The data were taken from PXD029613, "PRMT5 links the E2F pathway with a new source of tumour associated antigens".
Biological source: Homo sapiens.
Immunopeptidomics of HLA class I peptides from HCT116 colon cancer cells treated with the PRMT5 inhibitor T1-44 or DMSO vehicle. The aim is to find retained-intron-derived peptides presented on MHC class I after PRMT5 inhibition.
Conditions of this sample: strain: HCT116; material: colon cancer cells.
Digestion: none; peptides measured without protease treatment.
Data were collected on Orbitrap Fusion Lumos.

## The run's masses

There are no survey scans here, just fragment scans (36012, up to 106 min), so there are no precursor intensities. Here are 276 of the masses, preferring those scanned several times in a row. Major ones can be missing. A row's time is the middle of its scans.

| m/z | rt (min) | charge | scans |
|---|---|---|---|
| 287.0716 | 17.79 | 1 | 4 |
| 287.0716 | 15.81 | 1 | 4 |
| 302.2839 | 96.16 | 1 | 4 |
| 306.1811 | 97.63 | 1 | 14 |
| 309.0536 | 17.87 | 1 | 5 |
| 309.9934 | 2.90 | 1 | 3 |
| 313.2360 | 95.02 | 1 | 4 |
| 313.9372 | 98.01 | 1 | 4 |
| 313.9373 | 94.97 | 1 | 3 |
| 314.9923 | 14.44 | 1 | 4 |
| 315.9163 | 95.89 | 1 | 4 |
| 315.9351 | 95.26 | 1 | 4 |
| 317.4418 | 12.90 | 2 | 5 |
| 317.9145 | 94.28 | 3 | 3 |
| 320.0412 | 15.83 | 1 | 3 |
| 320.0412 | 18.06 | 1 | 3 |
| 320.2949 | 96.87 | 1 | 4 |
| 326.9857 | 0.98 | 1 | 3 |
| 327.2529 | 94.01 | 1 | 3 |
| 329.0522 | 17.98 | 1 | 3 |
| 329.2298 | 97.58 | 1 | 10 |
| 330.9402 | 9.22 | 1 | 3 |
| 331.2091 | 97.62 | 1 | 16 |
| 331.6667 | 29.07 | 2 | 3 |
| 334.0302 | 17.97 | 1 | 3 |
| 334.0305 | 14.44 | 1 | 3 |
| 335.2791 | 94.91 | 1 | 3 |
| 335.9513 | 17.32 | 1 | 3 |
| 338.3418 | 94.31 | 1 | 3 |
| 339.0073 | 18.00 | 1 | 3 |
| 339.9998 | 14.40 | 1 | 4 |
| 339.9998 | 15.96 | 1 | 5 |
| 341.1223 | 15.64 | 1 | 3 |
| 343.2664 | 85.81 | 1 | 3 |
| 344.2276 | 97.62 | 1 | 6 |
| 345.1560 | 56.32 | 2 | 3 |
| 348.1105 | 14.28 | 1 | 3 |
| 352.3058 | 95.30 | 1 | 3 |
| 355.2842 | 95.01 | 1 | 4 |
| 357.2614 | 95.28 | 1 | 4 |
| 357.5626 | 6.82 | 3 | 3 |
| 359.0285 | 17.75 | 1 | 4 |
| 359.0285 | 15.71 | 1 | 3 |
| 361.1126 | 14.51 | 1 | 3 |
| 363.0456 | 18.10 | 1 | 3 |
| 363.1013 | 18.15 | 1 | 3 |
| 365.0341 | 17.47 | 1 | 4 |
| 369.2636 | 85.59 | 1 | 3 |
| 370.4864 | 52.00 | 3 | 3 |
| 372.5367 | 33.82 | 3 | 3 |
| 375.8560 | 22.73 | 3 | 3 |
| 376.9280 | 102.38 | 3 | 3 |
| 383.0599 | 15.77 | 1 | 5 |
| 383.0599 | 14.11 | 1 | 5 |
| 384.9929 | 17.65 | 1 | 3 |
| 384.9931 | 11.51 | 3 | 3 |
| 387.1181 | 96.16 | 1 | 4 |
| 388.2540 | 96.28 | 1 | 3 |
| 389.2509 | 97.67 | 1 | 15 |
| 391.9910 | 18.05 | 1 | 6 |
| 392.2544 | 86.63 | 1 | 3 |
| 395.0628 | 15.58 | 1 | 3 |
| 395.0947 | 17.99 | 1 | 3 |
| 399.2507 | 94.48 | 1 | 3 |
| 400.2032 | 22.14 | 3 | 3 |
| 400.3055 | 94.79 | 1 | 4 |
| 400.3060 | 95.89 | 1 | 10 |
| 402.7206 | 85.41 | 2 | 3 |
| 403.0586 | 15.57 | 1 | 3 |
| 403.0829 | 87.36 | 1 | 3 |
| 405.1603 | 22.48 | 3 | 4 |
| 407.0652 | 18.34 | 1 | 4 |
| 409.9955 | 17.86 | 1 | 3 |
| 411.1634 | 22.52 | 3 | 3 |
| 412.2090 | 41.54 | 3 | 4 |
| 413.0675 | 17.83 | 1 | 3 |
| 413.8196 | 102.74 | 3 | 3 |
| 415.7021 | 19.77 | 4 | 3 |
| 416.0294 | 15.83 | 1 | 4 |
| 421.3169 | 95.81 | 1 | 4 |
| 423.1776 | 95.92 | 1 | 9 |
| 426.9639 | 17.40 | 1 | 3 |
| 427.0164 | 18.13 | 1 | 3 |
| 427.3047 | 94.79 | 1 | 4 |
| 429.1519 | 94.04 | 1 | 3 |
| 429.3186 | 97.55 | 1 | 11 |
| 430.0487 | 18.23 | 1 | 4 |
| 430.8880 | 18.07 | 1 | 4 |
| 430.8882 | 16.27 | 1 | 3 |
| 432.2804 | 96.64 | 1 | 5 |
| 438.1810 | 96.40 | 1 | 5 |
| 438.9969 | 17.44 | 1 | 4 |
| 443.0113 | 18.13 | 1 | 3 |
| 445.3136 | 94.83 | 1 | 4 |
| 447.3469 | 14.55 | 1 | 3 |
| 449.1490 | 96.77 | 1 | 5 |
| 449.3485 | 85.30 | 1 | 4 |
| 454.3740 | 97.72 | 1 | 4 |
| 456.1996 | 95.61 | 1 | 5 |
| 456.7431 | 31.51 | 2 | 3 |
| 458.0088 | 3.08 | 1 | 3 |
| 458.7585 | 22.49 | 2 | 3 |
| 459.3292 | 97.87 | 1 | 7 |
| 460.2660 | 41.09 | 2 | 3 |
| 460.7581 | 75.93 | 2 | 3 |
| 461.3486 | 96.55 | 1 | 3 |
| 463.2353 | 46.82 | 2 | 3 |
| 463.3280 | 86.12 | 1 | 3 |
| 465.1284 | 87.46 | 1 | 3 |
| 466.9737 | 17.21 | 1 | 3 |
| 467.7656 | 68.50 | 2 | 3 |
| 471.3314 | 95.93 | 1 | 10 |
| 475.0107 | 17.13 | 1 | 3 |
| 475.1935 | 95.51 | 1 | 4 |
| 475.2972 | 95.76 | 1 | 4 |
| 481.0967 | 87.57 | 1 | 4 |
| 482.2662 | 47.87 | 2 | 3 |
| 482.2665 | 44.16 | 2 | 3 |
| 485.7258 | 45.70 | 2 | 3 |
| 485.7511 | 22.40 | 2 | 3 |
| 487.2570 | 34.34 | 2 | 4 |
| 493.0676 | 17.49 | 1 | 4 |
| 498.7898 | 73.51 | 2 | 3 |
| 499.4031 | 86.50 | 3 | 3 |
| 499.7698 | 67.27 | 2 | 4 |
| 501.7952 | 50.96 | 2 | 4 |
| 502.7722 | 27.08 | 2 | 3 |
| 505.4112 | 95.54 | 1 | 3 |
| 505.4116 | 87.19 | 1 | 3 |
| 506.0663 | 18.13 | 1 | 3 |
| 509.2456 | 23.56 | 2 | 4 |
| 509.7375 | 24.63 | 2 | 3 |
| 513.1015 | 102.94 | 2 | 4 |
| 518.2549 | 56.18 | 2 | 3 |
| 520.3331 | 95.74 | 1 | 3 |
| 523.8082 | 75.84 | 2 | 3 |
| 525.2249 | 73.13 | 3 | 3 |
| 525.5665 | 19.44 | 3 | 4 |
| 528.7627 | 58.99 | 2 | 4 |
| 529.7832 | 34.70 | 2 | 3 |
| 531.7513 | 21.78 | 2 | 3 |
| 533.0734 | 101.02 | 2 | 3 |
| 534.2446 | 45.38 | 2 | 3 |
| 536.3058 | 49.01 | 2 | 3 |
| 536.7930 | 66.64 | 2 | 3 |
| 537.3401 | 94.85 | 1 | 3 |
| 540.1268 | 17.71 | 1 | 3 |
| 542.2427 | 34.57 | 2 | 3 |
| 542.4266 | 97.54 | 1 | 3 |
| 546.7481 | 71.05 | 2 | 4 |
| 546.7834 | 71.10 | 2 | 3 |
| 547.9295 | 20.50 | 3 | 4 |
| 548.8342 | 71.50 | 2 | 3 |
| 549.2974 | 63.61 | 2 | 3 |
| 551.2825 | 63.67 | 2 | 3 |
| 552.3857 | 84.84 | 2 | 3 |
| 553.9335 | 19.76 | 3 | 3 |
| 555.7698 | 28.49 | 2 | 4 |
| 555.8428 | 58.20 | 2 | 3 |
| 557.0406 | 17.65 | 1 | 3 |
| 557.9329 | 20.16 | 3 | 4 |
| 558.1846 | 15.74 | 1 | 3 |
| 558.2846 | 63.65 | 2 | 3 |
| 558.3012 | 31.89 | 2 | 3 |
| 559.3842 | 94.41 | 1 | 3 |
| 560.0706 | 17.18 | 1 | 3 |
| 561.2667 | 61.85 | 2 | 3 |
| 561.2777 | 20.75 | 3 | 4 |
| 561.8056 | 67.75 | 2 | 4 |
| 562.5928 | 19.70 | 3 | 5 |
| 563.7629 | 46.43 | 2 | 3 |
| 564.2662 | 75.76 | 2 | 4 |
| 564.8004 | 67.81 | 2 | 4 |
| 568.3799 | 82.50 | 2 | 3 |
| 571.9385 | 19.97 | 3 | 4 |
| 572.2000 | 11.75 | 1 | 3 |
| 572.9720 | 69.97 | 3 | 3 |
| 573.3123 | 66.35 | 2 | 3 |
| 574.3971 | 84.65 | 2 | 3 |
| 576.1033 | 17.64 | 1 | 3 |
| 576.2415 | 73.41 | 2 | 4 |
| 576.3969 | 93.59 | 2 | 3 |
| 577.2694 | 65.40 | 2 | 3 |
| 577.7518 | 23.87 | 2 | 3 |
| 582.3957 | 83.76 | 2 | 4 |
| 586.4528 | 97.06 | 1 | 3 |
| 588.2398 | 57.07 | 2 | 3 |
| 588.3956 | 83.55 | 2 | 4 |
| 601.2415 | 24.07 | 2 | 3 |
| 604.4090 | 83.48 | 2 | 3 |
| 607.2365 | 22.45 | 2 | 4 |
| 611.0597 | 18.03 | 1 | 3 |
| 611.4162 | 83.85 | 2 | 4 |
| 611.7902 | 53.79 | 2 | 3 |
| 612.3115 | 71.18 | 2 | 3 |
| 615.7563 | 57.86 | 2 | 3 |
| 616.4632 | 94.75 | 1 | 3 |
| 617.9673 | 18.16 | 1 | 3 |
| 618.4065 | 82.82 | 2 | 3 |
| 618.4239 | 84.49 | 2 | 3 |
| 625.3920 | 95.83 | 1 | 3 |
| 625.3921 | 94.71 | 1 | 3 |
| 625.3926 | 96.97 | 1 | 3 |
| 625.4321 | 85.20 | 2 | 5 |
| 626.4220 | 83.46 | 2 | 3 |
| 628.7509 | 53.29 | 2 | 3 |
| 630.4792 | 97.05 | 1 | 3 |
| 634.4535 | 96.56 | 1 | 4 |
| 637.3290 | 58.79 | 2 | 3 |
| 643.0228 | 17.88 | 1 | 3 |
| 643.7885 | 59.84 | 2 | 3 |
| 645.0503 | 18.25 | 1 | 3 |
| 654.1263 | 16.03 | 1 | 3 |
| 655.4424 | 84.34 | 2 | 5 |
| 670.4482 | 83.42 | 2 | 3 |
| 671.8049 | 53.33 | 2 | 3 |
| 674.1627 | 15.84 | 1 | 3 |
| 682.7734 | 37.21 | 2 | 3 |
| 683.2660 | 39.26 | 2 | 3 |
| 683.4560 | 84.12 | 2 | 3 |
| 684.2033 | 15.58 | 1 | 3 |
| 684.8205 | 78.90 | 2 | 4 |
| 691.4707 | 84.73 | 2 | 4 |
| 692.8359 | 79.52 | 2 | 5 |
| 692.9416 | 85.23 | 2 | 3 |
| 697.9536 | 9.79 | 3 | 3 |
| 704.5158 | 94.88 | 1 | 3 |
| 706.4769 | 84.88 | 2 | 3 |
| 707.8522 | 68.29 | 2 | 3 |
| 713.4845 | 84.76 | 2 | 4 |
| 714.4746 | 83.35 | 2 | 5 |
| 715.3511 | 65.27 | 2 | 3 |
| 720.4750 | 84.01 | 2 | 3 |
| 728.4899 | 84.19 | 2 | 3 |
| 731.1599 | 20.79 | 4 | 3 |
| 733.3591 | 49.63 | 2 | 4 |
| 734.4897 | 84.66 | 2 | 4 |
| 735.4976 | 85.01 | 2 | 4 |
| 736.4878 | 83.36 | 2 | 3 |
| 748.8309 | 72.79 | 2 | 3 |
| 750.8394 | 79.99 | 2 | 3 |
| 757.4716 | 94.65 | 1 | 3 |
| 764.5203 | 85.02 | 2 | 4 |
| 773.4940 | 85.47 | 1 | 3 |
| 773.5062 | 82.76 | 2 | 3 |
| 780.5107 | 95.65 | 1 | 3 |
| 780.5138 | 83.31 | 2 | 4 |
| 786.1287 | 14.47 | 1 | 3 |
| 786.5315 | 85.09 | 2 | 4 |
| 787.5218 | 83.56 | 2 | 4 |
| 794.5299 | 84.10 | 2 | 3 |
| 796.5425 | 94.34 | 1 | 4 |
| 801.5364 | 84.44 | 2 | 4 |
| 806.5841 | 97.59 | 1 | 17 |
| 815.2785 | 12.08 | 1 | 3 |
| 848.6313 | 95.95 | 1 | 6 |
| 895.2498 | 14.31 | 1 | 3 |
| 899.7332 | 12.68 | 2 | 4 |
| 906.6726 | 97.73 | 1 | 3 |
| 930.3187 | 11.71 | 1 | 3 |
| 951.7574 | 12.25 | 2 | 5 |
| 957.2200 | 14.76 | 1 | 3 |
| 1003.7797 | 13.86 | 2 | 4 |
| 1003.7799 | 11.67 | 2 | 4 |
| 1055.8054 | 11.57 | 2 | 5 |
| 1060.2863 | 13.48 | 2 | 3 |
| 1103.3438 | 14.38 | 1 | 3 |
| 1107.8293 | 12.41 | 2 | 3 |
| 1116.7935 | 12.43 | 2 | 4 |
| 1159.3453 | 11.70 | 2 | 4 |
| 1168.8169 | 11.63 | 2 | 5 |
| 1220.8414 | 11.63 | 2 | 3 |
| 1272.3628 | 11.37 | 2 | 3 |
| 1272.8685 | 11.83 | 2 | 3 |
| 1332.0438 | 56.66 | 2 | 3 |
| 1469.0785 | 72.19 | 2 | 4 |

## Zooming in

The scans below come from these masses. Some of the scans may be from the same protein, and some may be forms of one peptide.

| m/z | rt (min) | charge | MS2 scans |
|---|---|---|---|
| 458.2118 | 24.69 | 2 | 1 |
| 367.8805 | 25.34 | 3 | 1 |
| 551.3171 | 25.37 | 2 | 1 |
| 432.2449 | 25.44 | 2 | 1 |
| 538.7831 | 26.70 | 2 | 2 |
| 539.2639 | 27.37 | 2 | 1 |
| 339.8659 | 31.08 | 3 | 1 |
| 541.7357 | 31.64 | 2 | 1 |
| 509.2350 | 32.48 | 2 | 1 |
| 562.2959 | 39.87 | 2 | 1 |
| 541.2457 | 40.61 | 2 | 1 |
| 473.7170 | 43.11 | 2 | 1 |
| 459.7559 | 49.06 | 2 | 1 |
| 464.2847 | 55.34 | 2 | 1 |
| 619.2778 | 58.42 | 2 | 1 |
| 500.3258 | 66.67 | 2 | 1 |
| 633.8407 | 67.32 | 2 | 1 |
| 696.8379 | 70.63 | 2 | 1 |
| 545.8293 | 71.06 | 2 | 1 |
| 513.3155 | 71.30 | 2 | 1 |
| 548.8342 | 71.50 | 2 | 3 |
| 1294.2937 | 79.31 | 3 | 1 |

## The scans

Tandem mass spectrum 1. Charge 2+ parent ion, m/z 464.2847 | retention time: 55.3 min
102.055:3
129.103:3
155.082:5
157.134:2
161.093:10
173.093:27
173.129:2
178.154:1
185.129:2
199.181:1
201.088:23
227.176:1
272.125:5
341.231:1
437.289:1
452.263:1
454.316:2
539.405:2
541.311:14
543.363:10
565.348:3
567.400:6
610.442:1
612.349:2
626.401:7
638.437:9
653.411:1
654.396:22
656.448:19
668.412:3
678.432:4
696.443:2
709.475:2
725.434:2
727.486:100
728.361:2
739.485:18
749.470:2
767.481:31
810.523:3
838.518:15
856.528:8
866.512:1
Proposed peptide: AEAIRILAA
Reliability: 0.99
Alternative assignments: none close
Source protein: Stomatin-like protein 2, mitochondrial (STOML2, Q9UJZ1)
Peak annotations: {"y7": 727.486, "b7": 767.481, "a2": 173.093, "b2": 201.088, "b6": 654.396, "y6": 656.448, "a7": 739.485, "b8": 838.518, "b5": 541.311, "y2": 161.093, "y5": 543.363, "y8": 856.528, "a6": 626.401, "b3": 272.125, "Imm-E": 102.055, "a8": 810.523, "int(AI)": 185.129, "int(AIRI)": 454.316, "b7-H2O": 749.470, "int(AI-CO)": 157.134, "int(AIR)": 341.231, "int(IL)": 227.176, "int(IL-CO)": 199.181}

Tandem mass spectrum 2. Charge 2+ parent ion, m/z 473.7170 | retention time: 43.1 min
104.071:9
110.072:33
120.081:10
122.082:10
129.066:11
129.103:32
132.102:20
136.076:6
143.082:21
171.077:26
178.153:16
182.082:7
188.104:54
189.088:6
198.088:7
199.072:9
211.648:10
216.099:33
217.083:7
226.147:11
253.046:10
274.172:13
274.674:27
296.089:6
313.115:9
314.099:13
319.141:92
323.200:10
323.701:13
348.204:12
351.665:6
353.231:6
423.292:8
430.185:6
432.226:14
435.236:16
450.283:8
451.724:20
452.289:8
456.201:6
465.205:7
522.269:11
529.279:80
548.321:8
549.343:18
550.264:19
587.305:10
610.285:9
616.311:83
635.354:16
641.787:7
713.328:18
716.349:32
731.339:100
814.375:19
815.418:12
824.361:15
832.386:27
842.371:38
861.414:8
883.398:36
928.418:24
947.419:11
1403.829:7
Proposed peptide: NTDSPIWN
Reliability: 0.99
Alternative assignments: none close
Source protein: C2 domain-containing protein 3 (C2CD3, Q4AC94)
Peak annotations: {"y6": 731.339, "y2": 319.141, "y5": 616.311, "y4": 529.279, "a2": 188.104, "b2": 216.099, "y7": 832.386, "b7": 814.375, "y6-H2O": 713.328, "y3": 432.226, "b3-NH3": 314.099, "b2-NH3": 199.072, "b3-H2O": 313.115, "b6-H2O": 610.285, "precursor-NH3++": 465.205, "b2-H2O": 198.088, "int(TD)": 217.083, "int(TD-CO)": 189.088}

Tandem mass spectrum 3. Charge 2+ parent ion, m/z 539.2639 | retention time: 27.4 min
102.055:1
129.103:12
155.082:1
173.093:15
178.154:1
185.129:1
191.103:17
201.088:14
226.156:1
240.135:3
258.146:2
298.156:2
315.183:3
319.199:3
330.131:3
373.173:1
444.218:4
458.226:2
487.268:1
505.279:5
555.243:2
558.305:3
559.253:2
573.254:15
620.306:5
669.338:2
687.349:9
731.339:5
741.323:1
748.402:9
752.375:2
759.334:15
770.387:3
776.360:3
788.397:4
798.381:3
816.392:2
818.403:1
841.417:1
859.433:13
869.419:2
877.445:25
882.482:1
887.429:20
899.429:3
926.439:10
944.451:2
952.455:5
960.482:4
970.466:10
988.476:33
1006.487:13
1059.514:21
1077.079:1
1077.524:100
Proposed peptide: AEEKDWKTA
Reliability: 0.99
Alternative assignments: none close
Source protein: 26S proteasome non-ATPase regulatory subunit 11 (PSMD11, O00231)
Peak annotations: {"precursor": 1077.524, "b8": 988.476, "y7": 877.445, "b7": 887.429, "y2": 191.103, "b5": 573.254, "b6": 759.334, "a2": 173.093, "b2": 201.088, "y7-H2O": 859.433, "y8": 1006.487, "b8-H2O": 970.466, "y6": 748.402, "a6": 731.339, "y5": 620.306, "y4": 505.279, "a8": 960.482, "b7++": 444.218, "int(EK-H2O)": 240.135, "y3": 319.199, "int(KDWK)": 558.305, "int(WK)": 315.183, "b3": 330.131, "b5-H2O": 555.243, "b7-H2O": 869.419, "int(EKDW)": 559.253, "b4": 458.226, "int(EK)": 258.146, "int(EKD)": 373.173, "b6-H2O": 741.323, "Imm-E": 102.055, "y4-H2O": 487.268}

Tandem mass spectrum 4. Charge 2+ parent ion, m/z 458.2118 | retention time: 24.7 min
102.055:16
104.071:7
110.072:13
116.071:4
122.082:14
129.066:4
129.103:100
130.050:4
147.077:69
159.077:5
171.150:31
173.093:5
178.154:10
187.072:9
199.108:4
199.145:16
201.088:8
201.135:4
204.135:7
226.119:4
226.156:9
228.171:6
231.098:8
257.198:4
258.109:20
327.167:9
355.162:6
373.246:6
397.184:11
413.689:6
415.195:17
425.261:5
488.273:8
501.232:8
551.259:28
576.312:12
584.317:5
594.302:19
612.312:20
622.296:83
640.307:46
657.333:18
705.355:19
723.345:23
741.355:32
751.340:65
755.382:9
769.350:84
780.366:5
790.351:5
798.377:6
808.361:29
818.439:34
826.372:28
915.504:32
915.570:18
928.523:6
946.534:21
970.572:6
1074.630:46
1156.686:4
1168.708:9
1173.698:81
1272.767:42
Proposed peptide: EERPGAEGA
Reliability: 0.99
Alternative assignments: none close
Source protein: Golgi resident protein GCP60 (ACBD3, Q9H3P7)
Peak annotations: {"b7": 769.350, "b6-H2O": 622.296, "y2": 147.077, "b7-H2O": 751.340, "b6": 640.307, "a7": 741.355, "b8-H2O": 808.361, "b8": 826.372, "b5-H2O": 551.259, "y3-H2O": 258.109, "a6": 612.312, "y7": 657.333, "b3": 415.195, "a1": 102.055, "b3-H2O": 397.184, "int(EG)": 187.072, "y6": 501.232, "int(AE)": 201.088, "a2": 231.098, "a8": 798.377, "int(PGAE)": 355.162, "b8++": 413.689, "int(AE-CO)": 173.093, "int(EG-CO)": 159.077, "int(PGA)": 226.119, "y2-H2O": 129.066}

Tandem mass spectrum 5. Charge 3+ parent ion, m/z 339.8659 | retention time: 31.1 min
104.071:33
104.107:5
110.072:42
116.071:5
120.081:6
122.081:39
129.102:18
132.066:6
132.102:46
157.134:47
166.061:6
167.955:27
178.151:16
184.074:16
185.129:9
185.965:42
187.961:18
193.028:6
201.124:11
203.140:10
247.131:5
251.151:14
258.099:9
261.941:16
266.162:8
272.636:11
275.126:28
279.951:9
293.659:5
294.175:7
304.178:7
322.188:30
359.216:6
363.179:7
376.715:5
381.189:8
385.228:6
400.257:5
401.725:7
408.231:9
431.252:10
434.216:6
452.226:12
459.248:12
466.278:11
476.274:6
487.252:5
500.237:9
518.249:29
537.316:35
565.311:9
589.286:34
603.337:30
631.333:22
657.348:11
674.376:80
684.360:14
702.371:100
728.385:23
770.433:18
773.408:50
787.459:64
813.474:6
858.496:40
Proposed peptide: ALHHKDIAL
Reliability: 0.99
Alternative assignments: none close
Source protein: Inhibitor of Bruton tyrosine kinase (IBTK, Q9P2D0)
Peak annotations: {"b6": 702.371, "a6": 674.376, "a2": 157.134, "y1": 132.102, "Imm-H": 110.072, "b3": 322.188, "int(HHKD)": 518.249, "b6-H2O": 684.360, "b4": 459.248, "y4": 431.252, "y2": 203.140, "b2": 185.129, "b7++": 408.231, "int(HKD)": 381.189, "b3-H2O": 304.178, "b5++": 294.175}

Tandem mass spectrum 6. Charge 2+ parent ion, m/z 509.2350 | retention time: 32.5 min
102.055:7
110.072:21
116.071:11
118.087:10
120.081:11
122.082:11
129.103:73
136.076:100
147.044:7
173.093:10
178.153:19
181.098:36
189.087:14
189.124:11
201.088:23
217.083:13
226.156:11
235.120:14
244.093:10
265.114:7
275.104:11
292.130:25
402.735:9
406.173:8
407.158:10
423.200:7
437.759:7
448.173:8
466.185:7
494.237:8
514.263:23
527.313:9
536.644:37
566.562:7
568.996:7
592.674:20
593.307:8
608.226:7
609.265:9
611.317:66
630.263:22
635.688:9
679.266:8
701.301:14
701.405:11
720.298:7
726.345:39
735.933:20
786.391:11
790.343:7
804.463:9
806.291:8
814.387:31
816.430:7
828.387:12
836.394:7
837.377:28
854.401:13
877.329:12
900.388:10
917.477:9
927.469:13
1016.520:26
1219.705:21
Proposed peptide: YQDPHSTAV
Reliability: 0.99
Alternative assignments: none close
Source protein: Epidermal growth factor receptor (EGFR, P00533)
Peak annotations: {"Imm-Y": 136.076, "y6": 611.317, "y7": 726.345, "y8-NH3": 837.377, "b2": 292.130, "y5": 514.263, "Imm-H": 110.072, "y8": 854.401, "y2": 189.124, "b2-NH3": 275.104, "b8": 900.388, "b3": 407.158, "y1": 118.087, "b7-H2O++": 406.173, "int(PHSTA)": 494.237, "y6-H2O": 593.307, "int(PHST)": 423.200, "y8-H2O": 836.394}

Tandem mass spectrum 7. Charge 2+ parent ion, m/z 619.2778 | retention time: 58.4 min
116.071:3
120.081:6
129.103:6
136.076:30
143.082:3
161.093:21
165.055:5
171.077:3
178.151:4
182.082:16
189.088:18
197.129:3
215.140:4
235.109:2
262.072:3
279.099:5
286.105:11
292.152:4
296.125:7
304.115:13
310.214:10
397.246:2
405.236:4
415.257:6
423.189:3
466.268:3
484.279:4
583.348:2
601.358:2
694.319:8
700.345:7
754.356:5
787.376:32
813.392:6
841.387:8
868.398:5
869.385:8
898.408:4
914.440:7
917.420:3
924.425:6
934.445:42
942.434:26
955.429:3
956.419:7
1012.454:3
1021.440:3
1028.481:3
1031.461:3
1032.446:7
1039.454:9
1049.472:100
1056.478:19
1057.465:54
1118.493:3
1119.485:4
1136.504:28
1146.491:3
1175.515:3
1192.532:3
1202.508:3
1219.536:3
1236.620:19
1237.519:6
Proposed peptide: TSDFSRFTNY
Reliability: 0.99
Alternative assignments: none close
Source protein: G1/S-specific cyclin-E2 (CCNE2, O96020)
Peak annotations: {"y8": 1049.472, "y7": 934.445, "y6": 787.376, "Imm-Y": 136.076, "y9": 1136.504, "b8": 942.434, "a2": 161.093, "b9": 1056.478, "b2": 189.088, "y1": 182.082, "b3": 304.115, "b3-H2O": 286.105, "b9-NH3": 1039.454, "b6": 694.319, "b7": 841.387, "y2": 296.125, "a8": 914.440, "y8-NH3": 1032.446, "y5": 700.345, "b8-H2O": 924.425, "Imm-F": 120.081, "a7": 813.392, "y2-NH3": 279.099, "y9-NH3": 1119.485, "a9": 1028.481, "y9-H2O": 1118.493, "b2-H2O": 171.077, "y7-NH3": 917.420, "y8-H2O": 1031.461, "int(FS)": 235.109}

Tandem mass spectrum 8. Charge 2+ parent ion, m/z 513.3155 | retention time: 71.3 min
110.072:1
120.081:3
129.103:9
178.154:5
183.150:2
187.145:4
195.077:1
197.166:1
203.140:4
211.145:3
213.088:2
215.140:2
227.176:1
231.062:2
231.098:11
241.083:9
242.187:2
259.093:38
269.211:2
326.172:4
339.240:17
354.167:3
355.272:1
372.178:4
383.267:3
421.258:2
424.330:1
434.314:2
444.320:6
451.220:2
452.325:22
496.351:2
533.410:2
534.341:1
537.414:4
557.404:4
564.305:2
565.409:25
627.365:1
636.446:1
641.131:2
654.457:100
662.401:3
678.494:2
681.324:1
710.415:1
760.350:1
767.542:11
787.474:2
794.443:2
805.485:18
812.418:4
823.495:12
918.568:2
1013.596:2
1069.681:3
Proposed peptide: EEIPLKILA
Reliability: 0.99
Alternative assignments: none close
Source protein: Insulin-like growth factor 2 mRNA-binding protein 2 (IGF2BP2, Q9Y6M1) (or a close relative)
Peak annotations: {"y6": 654.457, "b2": 259.093, "int(PLKIL)": 565.409, "int(IPLK)": 452.325, "b7-H2O": 805.485, "int(PLK)": 339.240, "b7": 823.495, "a2": 231.098, "y7": 767.542, "b2-H2O": 241.083, "y4": 444.320, "y2": 203.140, "b3": 372.178, "y5": 557.404, "int(IP)": 211.145, "b3-H2O": 354.167, "int(IP-CO)": 183.150, "b8-H2O": 918.568, "b4-H2O": 451.220, "b5-H2O": 564.305, "int(LK)": 242.187, "int(IL)": 227.176, "int(LKI)": 355.272, "b6": 710.415}

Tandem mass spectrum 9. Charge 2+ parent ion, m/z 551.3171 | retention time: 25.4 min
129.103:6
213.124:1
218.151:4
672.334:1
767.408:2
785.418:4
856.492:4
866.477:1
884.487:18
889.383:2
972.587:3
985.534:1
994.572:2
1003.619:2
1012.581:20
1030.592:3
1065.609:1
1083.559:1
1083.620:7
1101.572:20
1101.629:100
Proposed peptide: EEREKLVKA
Reliability: 0.99
Alternative assignments: none close
Source protein: T-complex protein 1 subunit zeta (CCT6A, P40227)
Peak annotations: {"precursor": 1101.629, "b8": 1012.581, "b7": 884.487, "a7": 856.492, "y2": 218.151, "b6": 785.418, "y8": 972.587, "b8-H2O": 994.572, "b6-H2O": 767.408, "b7-H2O": 866.477, "b5": 672.334}

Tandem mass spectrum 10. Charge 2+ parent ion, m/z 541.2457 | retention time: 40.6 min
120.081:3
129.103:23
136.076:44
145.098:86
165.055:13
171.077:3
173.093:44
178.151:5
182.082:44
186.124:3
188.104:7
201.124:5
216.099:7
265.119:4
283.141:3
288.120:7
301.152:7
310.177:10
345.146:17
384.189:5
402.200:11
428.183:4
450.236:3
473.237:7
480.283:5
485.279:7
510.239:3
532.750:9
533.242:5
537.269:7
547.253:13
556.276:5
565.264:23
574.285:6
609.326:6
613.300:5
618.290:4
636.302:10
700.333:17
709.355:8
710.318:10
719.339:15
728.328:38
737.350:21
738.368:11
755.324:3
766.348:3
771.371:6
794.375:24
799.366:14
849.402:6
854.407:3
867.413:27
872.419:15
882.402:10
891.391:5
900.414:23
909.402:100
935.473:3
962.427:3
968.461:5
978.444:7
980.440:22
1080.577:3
Proposed peptide: TADGKTYYY
Reliability: 0.99
Alternative assignments: none close
Source protein: Transcription elongation regulator 1 (TCERG1, O14776)
Peak annotations: {"y7": 909.402, "a2": 145.098, "Imm-Y": 136.076, "b2": 173.093, "y1": 182.082, "y6": 794.375, "b8": 900.414, "y8": 980.440, "b7": 737.350, "b4": 345.146, "b7-H2O": 719.339, "a8": 872.419, "int(DGKT)": 402.200, "b8-H2O": 882.402, "a7": 709.355, "int(DGK)": 301.152, "b3": 288.120, "b5": 473.237, "b6": 574.285, "y7-H2O": 891.391, "b6-H2O": 556.276, "int(TY)": 265.119, "int(TYY)": 428.183, "y8-H2O": 962.427, "int(GKTY)": 450.236, "int(GK)": 186.124}
Probably mixed in: NTEEEGLKY, charge 2, m/z 541.75; its peaks: b2 216.099, y2 310.177, y4 480.283, y5 609.326, y6 738.368, y7 867.413, y8 968.461

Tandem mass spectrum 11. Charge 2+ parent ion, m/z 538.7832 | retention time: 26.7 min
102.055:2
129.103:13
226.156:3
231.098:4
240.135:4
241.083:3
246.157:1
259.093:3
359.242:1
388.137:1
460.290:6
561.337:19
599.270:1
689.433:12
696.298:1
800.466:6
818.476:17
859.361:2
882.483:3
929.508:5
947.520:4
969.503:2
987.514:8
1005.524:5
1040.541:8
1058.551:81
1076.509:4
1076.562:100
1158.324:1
Proposed peptide: EEEKTTLRA
Reliability: 0.99
Alternative assignments: none close
Source protein: Importin-11 (IPO11, Q9UI26)
Peak annotations: {"precursor": 1076.562, "y5": 561.337, "y7": 818.476, "y6": 689.433, "b8": 987.514, "y7-H2O": 800.466, "y4": 460.290, "y8-H2O": 929.508, "y8": 947.520, "a2": 231.098, "b2": 259.093, "b2-H2O": 241.083, "b8-H2O": 969.503, "a1": 102.055, "y3": 359.242, "b5-H2O": 599.270, "b3": 388.137, "y2": 246.157}

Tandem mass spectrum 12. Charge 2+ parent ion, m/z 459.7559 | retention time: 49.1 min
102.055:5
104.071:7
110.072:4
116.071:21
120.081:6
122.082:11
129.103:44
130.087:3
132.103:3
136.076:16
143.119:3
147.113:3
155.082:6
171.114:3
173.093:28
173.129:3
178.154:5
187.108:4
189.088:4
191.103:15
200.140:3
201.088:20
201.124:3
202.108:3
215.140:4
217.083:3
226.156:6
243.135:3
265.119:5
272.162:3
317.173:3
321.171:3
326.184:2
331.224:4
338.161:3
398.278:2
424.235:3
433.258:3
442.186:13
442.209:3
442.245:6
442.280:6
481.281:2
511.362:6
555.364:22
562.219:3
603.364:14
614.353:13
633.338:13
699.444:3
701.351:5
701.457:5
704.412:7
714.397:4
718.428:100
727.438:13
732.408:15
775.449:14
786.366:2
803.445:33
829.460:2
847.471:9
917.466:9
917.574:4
Proposed peptide: AEYLRVAP
Reliability: 0.99
Alternative assignments: none close
Source protein: Epidermal growth factor receptor (EGFR, P00533)
Peak annotations: {"y6": 718.428, "b7": 803.445, "a2": 173.093, "y5": 555.364, "y1": 116.071, "b2": 201.088, "Imm-Y": 136.076, "b6": 732.408, "a7": 775.449, "b5": 633.338, "y7": 847.471, "a6": 704.412, "y4": 442.280, "Imm-E": 102.055, "y2": 187.108, "b6-H2O": 714.397, "int(VA-CO)": 143.119, "int(YLR)": 433.258, "int(VA)": 171.114, "y7++": 424.235, "b5++": 317.173, "y7-H2O": 829.460}

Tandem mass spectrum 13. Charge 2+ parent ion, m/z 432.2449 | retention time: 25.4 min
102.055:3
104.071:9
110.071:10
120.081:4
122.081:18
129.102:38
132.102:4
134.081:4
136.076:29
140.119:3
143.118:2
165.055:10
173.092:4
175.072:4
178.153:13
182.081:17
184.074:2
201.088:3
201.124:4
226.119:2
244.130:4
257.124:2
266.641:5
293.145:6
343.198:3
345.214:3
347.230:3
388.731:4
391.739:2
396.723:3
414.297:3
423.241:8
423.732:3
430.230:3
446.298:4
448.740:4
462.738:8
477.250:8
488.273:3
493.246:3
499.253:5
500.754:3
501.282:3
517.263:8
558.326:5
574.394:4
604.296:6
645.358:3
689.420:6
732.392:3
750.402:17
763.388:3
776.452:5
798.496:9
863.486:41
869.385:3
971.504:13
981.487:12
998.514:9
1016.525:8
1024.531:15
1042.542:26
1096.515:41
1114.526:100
Proposed peptide: SSDKVSKL
Reliability: 0.90
Alternative assignments: none close
Source protein: Protein Hook homolog 3 (HOOK3, Q86VS8)
Peak annotations: {"precursor": 863.486, "b5": 517.263, "precursor-H2O++": 423.241, "b6": 604.296, "y6": 689.420, "b5-H2O": 499.253, "y7": 776.452, "b2": 175.072, "y1": 132.102, "y7++": 388.731, "y5": 574.394, "y4": 446.298, "b7": 732.392, "y3": 347.230, "b4-NH3++": 201.088, "y6++": 345.214, "precursor-NH3++": 423.732}

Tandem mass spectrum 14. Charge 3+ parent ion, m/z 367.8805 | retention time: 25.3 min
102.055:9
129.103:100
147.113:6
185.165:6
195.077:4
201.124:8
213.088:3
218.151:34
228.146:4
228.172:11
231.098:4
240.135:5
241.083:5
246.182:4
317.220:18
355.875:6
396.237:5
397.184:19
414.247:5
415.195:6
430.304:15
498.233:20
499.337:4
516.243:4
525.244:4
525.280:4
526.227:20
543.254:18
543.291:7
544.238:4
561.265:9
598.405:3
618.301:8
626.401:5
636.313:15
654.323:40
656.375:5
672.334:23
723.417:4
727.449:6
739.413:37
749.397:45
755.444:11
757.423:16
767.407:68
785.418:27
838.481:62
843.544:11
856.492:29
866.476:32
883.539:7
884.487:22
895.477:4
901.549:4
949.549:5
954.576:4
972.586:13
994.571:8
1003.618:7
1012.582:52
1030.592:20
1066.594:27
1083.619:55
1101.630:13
The same neutral mass as scan 9, in a different charge state and at about the same time. Shared peaks include scan 9's b5, b6, b7, b8, y2 and y8.
Proposed peptide: EEREKLVKA
Reliability: 0.99
Alternative assignments: none close
Source protein: T-complex protein 1 subunit zeta (CCT6A, P40227)
Peak annotations: {"b6-H2O": 767.407, "b8": 1012.582, "b5-H2O": 654.323, "y2": 218.151, "b7-H2O": 866.476, "a7": 856.492, "b6": 785.418, "b5": 672.334, "b7": 884.487, "b4-H2O": 526.227, "b3-H2O": 397.184, "y3": 317.220, "a6": 757.423, "y4": 430.304, "y8": 972.586, "precursor": 1101.630, "int(VK)": 228.172, "y7": 843.544, "a1": 102.055, "y2-NH3": 201.124, "b8-H2O": 994.571, "int(EREK)": 543.291, "b3": 415.195, "b2-H2O": 241.083, "int(REK-H2O)": 396.237, "int(REK)": 414.247, "b4": 544.238, "a4": 516.243, "a2": 231.098, "y8-H2O": 954.576}

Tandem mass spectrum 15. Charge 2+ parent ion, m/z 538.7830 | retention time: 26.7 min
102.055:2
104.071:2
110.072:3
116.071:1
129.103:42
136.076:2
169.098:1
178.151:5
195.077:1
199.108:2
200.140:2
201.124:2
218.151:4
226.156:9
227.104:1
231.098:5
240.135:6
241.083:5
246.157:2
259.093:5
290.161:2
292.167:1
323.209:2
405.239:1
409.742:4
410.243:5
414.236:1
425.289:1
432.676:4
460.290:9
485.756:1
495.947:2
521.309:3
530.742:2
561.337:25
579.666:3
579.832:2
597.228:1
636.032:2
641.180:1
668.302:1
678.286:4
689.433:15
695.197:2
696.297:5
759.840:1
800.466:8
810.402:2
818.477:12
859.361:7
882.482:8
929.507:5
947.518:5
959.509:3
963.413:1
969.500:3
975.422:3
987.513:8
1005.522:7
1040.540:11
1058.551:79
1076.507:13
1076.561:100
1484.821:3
Same precursor as scan 11 and at about the same time. The peaks in common include that scan's b2, b8, y2, y4, y5, y6, y7 and y8.
Proposed peptide: EEEKTTLRA
Reliability: 0.99
Alternative assignments: none close
Source protein: Importin-11 (IPO11, Q9UI26)
Peak annotations: {"precursor": 1076.561, "y5": 561.337, "y6": 689.433, "y7": 818.477, "y4": 460.290, "y7-H2O": 800.466, "b8": 987.513, "y8-H2O": 929.507, "a2": 231.098, "b2": 259.093, "b2-H2O": 241.083, "y8": 947.518, "y7++": 409.742, "b8-H2O": 969.500, "a1": 102.055, "y2": 246.157}

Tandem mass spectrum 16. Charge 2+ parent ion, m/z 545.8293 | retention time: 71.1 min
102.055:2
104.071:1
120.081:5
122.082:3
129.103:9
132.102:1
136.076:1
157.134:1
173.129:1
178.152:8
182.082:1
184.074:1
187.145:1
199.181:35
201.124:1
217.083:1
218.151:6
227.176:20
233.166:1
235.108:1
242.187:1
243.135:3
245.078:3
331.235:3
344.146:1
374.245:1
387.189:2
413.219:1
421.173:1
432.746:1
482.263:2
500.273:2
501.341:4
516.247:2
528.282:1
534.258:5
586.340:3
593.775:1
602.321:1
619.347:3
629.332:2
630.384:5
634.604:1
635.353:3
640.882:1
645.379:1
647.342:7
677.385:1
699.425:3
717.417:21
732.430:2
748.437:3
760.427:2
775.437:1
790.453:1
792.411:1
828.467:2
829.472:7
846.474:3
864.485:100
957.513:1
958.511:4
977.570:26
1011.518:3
Proposed peptide: ILFSEGLIKA
Reliability: 0.99
Alternative assignments: none close
Source protein: Exosome RNA helicase MTR4 (MTREX, P42285)
Peak annotations: {"y8": 864.485, "a2": 199.181, "y9": 977.570, "y7": 717.417, "b2": 227.176, "b6": 647.342, "y2": 218.151, "y6": 630.384, "Imm-F": 120.081, "y5": 501.341, "y3": 331.235, "y8-H2O": 846.474, "a6": 619.347, "b6-H2O": 629.332, "int(SEGL)": 387.189, "b7": 760.427, "a7": 732.430, "Imm-E": 102.055, "y8++": 432.746, "int(IK)": 242.187, "int(SE)": 217.083, "int(FS)": 235.108, "b3": 374.245, "y2-NH3": 201.124, "int(FSEG)": 421.173}

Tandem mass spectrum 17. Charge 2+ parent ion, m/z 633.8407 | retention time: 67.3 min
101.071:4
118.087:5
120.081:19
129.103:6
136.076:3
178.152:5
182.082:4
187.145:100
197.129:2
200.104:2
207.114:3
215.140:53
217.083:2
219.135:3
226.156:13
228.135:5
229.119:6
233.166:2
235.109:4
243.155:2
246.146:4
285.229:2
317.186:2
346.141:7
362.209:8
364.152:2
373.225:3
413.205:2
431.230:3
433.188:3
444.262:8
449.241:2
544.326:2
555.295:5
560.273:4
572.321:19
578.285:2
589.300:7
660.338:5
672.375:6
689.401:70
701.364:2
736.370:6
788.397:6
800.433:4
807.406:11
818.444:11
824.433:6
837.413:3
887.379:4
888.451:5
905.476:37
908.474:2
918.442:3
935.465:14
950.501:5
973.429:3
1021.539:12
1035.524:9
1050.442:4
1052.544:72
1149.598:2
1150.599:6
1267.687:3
Proposed peptide: TLFSEPKFAQV
Reliability: 0.99
Alternative assignments: none close
Source protein: Uncharacterized protein C1orf198 (C1orf198, Q9H425)
Peak annotations: {"a2": 187.145, "y9": 1052.544, "y6": 689.401, "b2": 215.140, "y8": 905.476, "Imm-F": 120.081, "int(PKFAQ)": 572.321, "int(PK)": 226.156, "b9": 1021.539, "y7": 818.444, "y9-NH3": 1035.524, "int(PKFA)": 444.262, "b3": 362.209, "int(FSE-H2O)": 346.141, "y2-NH3": 229.119, "y6-NH3": 672.375, "b8": 950.501, "y8-NH3": 888.451, "y1": 118.087, "y2-H2O": 228.135, "int(FS)": 235.109, "Imm-Q": 101.071, "y7-H2O": 800.433, "b5-H2O": 560.273, "y2": 246.146, "int(PKF)": 373.225, "int(FS-CO)": 207.114, "b4-H2O": 431.230, "b4": 449.241, "y3": 317.186, "int(FSE)": 364.152, "b5": 578.285, "int(AQ)": 200.104, "b10": 1149.598, "int(SE)": 217.083, "b2-H2O": 197.129}

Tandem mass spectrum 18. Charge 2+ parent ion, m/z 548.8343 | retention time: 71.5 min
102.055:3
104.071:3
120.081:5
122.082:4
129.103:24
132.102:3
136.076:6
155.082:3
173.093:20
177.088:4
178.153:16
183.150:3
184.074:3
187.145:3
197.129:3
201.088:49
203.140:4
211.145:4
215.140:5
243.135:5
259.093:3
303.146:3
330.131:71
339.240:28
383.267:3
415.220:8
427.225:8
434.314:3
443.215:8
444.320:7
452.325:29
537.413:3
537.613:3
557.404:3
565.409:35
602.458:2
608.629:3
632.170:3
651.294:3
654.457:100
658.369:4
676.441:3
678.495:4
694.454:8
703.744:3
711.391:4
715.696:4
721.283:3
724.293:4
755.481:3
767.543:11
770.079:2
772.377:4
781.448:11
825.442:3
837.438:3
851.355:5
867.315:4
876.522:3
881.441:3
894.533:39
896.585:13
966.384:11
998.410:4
Compared with scan 8, the neutral mass is about 71.04 Da heavier. Recurring here: scan 8's y2, y4, y5, y6 and y7. Shifted by that mass: that scan's b2 to 330.131 (b3 here), b3 to 443.215 (b4 here), b6 to 781.448 (b7 here), b7 to 894.533 (b8 here).
Proposed peptide: AEEIPLKILA
Reliability: 0.99
Alternative assignments: none close
Source protein: Insulin-like growth factor 2 mRNA-binding protein 2 (IGF2BP2, Q9Y6M1)
Peak annotations: {"y6": 654.457, "b3": 330.131, "b2": 201.088, "b8": 894.533, "int(PLKIL)": 565.409, "int(IPLK)": 452.325, "int(PLK)": 339.240, "a2": 173.093, "y8": 896.585, "y7": 767.543, "b7": 781.448, "a4": 415.220, "b4": 443.215, "y4": 444.320, "int(EI-CO)": 215.140, "int(EI)": 243.135, "y2": 203.140, "int(IP)": 211.145, "int(EE)": 259.093, "y5": 557.404, "Imm-E": 102.055, "b8-H2O": 876.522, "int(IP-CO)": 183.150}

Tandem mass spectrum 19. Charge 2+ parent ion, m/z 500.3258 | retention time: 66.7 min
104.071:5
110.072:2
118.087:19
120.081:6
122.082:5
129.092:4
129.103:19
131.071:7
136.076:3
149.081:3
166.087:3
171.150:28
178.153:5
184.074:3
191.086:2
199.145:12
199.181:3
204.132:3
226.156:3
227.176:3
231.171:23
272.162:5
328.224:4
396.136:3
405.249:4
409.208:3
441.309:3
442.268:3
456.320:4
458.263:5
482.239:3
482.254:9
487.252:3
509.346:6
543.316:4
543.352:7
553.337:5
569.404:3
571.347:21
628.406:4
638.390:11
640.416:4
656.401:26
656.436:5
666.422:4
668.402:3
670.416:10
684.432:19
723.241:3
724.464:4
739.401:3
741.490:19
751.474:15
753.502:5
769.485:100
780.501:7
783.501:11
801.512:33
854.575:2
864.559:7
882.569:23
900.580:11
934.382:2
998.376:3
Proposed peptide: VVDKTLLLV
Reliability: 0.99
Alternative assignments: none close
Source protein: Uncharacterized protein C11orf24 (C11orf24, Q96F05)
Peak annotations: {"b7": 769.485, "y7": 801.512, "a2": 171.150, "b6": 656.401, "y2": 231.171, "b8": 882.569, "y1": 118.087, "a7": 741.490, "b7-H2O": 751.474, "b2": 199.145, "y7-H2O": 783.501, "b6-H2O": 638.390, "y8": 900.580, "b8-H2O": 864.559, "b5++": 272.162, "int(DKTL)": 458.263, "int(TLL)": 328.224, "a6": 628.406, "int(KTLL)": 456.320, "b5": 543.316, "int(TLLL)": 441.309, "int(LL)": 227.176, "int(LL-CO)": 199.181, "b4": 442.268, "a8": 854.575}

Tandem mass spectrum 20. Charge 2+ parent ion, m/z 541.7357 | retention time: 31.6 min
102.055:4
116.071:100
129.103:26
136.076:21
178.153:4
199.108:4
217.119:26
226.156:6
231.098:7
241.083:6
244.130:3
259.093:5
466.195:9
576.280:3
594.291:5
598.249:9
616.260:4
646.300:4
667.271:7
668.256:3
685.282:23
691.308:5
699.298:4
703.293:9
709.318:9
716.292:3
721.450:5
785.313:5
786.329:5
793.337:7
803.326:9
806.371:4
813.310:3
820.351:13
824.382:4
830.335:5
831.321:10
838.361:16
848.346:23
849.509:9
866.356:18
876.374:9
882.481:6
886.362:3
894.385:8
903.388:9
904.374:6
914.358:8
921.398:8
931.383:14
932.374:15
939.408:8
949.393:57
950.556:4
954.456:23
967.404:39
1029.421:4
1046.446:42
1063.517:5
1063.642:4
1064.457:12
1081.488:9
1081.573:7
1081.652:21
Proposed peptide: EEDKNSYTP
Reliability: 0.98
Alternative assignments: none close
Source protein: Protein unc-13 homolog A (UNC13A, Q9UPW8) (or a close relative)
Peak annotations: {"y1": 116.071, "b8-H2O": 949.393, "b8": 967.404, "y2": 217.119, "b6-H2O": 685.282, "b7-H2O": 848.346, "Imm-Y": 136.076, "b7": 866.356, "a7": 838.361, "b6": 703.293, "b5-H2O": 598.249, "int(NSYT)": 466.195, "a8": 939.408, "a2": 231.098, "b2-H2O": 241.083, "b2": 259.093, "b5": 616.260, "y7-H2O": 806.371, "a1": 102.055, "y7": 824.382, "y2-H2O": 199.108, "int(DK)": 244.130}

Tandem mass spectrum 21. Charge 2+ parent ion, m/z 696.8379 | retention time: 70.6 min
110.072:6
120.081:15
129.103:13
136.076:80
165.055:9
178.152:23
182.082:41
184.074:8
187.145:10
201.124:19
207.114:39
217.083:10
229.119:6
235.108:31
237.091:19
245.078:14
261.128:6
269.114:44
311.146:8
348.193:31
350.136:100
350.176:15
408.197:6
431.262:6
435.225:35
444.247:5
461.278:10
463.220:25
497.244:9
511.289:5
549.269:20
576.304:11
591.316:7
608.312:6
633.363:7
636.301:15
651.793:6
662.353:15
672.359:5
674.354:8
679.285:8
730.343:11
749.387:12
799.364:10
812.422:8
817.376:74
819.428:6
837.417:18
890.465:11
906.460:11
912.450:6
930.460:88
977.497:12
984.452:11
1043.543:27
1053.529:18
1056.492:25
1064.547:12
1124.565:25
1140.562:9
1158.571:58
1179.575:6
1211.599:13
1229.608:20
Proposed peptide: YADIISKDFASY
Reliability: 0.99
Alternative assignments: none close
Source protein: Protein unc-13 homolog A (UNC13A, Q9UPW8)
Peak annotations: {"b3": 350.136, "y8": 930.460, "Imm-Y": 136.076, "y7": 817.376, "y10": 1158.571, "y2": 269.114, "y1": 182.082, "a2": 207.114, "a4": 435.225, "b2": 235.108, "y9": 1043.543, "b4": 463.220, "b10": 1124.565, "y11": 1229.608, "int(IS)": 201.124, "b9": 1053.529, "Imm-F": 120.081, "b11": 1211.599, "b8": 906.460, "y6": 730.343, "b5": 576.304, "y7-H2O": 799.364, "y10-H2O": 1140.562, "y8-H2O": 912.450, "int(DI)": 229.119, "int(ISKD)": 444.247}

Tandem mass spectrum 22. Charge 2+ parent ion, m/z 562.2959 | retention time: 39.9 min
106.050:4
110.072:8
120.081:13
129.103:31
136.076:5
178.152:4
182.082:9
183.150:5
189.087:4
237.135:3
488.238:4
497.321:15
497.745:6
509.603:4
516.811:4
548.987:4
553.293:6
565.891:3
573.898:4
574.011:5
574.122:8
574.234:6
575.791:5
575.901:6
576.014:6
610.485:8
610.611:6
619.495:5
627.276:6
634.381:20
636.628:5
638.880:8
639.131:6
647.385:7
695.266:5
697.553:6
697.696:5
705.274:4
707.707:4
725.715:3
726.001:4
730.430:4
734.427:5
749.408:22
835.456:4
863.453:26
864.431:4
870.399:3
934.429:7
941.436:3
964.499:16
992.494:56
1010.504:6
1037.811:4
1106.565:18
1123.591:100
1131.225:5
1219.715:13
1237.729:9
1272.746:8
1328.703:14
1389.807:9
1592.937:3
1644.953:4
Proposed peptide: RNLLHDNEL
Reliability: 0.95
Alternative assignments: none close
Source protein: BRCA1-associated RING domain protein 1 (BARD1, Q99728)
Peak annotations: {"precursor": 1123.591, "b8": 992.494, "b7": 863.453, "b6": 749.408, "b5": 634.381, "a8": 964.499, "b4": 497.321, "Imm-H": 110.072, "precursor-H2O++": 553.293, "y5": 627.276, "a7": 835.456, "b8-NH3++": 488.238}

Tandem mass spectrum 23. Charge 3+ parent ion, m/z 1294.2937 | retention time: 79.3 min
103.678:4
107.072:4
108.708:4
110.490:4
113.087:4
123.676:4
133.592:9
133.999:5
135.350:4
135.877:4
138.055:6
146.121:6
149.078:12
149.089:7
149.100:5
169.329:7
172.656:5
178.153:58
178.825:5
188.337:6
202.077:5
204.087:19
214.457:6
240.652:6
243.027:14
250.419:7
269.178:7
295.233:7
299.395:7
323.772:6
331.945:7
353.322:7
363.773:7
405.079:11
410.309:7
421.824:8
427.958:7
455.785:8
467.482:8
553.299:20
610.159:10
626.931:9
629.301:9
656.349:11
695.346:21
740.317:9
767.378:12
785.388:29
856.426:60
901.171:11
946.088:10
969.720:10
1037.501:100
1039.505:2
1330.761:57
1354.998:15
Proposed peptide: no peptide assigned

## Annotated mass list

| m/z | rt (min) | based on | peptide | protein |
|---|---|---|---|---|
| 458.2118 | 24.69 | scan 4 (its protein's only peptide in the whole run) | EERPGAEGA | ACBD3 (rests on one peptide) |
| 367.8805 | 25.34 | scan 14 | EEREKLVKA | CCT6A |
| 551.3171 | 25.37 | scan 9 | EEREKLVKA | CCT6A |
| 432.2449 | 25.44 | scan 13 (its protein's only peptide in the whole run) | SSDKVSKL | HOOK3 (rests on one peptide) |
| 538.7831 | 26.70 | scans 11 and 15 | EEEKTTLRA | IPO11 |
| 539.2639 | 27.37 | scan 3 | AEEKDWKTA | PSMD11 |
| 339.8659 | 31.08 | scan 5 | ALHHKDIAL | IBTK |
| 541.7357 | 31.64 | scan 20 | EEDKNSYTP | UNC13A (or a close relative) |
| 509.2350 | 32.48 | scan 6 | YQDPHSTAV | EGFR |
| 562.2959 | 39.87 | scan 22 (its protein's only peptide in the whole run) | RNLLHDNEL | BARD1 (rests on one peptide) |
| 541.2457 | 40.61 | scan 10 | TADGKTYYY | TCERG1 |
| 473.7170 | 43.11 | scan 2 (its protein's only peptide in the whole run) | NTDSPIWN | C2CD3 (rests on one peptide) |
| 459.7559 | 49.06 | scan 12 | AEYLRVAP | EGFR |
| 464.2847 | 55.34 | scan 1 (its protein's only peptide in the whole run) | AEAIRILAA | STOML2 (rests on one peptide) |
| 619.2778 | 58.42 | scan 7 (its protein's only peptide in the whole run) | TSDFSRFTNY | CCNE2 (rests on one peptide) |
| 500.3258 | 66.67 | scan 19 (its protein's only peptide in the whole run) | VVDKTLLLV | C11orf24 (rests on one peptide) |
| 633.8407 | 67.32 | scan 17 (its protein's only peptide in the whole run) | TLFSEPKFAQV | C1orf198 (rests on one peptide) |
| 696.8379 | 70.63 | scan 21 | YADIISKDFASY | UNC13A |
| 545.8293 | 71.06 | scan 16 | ILFSEGLIKA | MTREX |
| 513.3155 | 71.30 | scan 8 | EEIPLKILA | IGF2BP2 (or a close relative) |
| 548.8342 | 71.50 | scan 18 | AEEIPLKILA | IGF2BP2 |
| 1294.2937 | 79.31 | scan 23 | unlabelled | - |

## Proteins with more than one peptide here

- Scans 6 and 12: 2 peptides of Epidermal growth factor receptor (EGFR, P00533). These scans cover residues 1125-1133 and 1195-1202 of its 1210 residues.
- Scans 8 and 18: 2 peptides of Insulin-like growth factor 2 mRNA-binding protein 2 (IGF2BP2, Q9Y6M1). These scans cover residues 272-281 of its 599 residues. 1 of the peptides could also come from a close relative.
- Scans 20 and 21: 2 peptides of Protein unc-13 homolog A (UNC13A, Q9UPW8). These scans cover residues 1060-1068 and 1232-1243 of its 1703 residues. 1 of the peptides could also come from a close relative.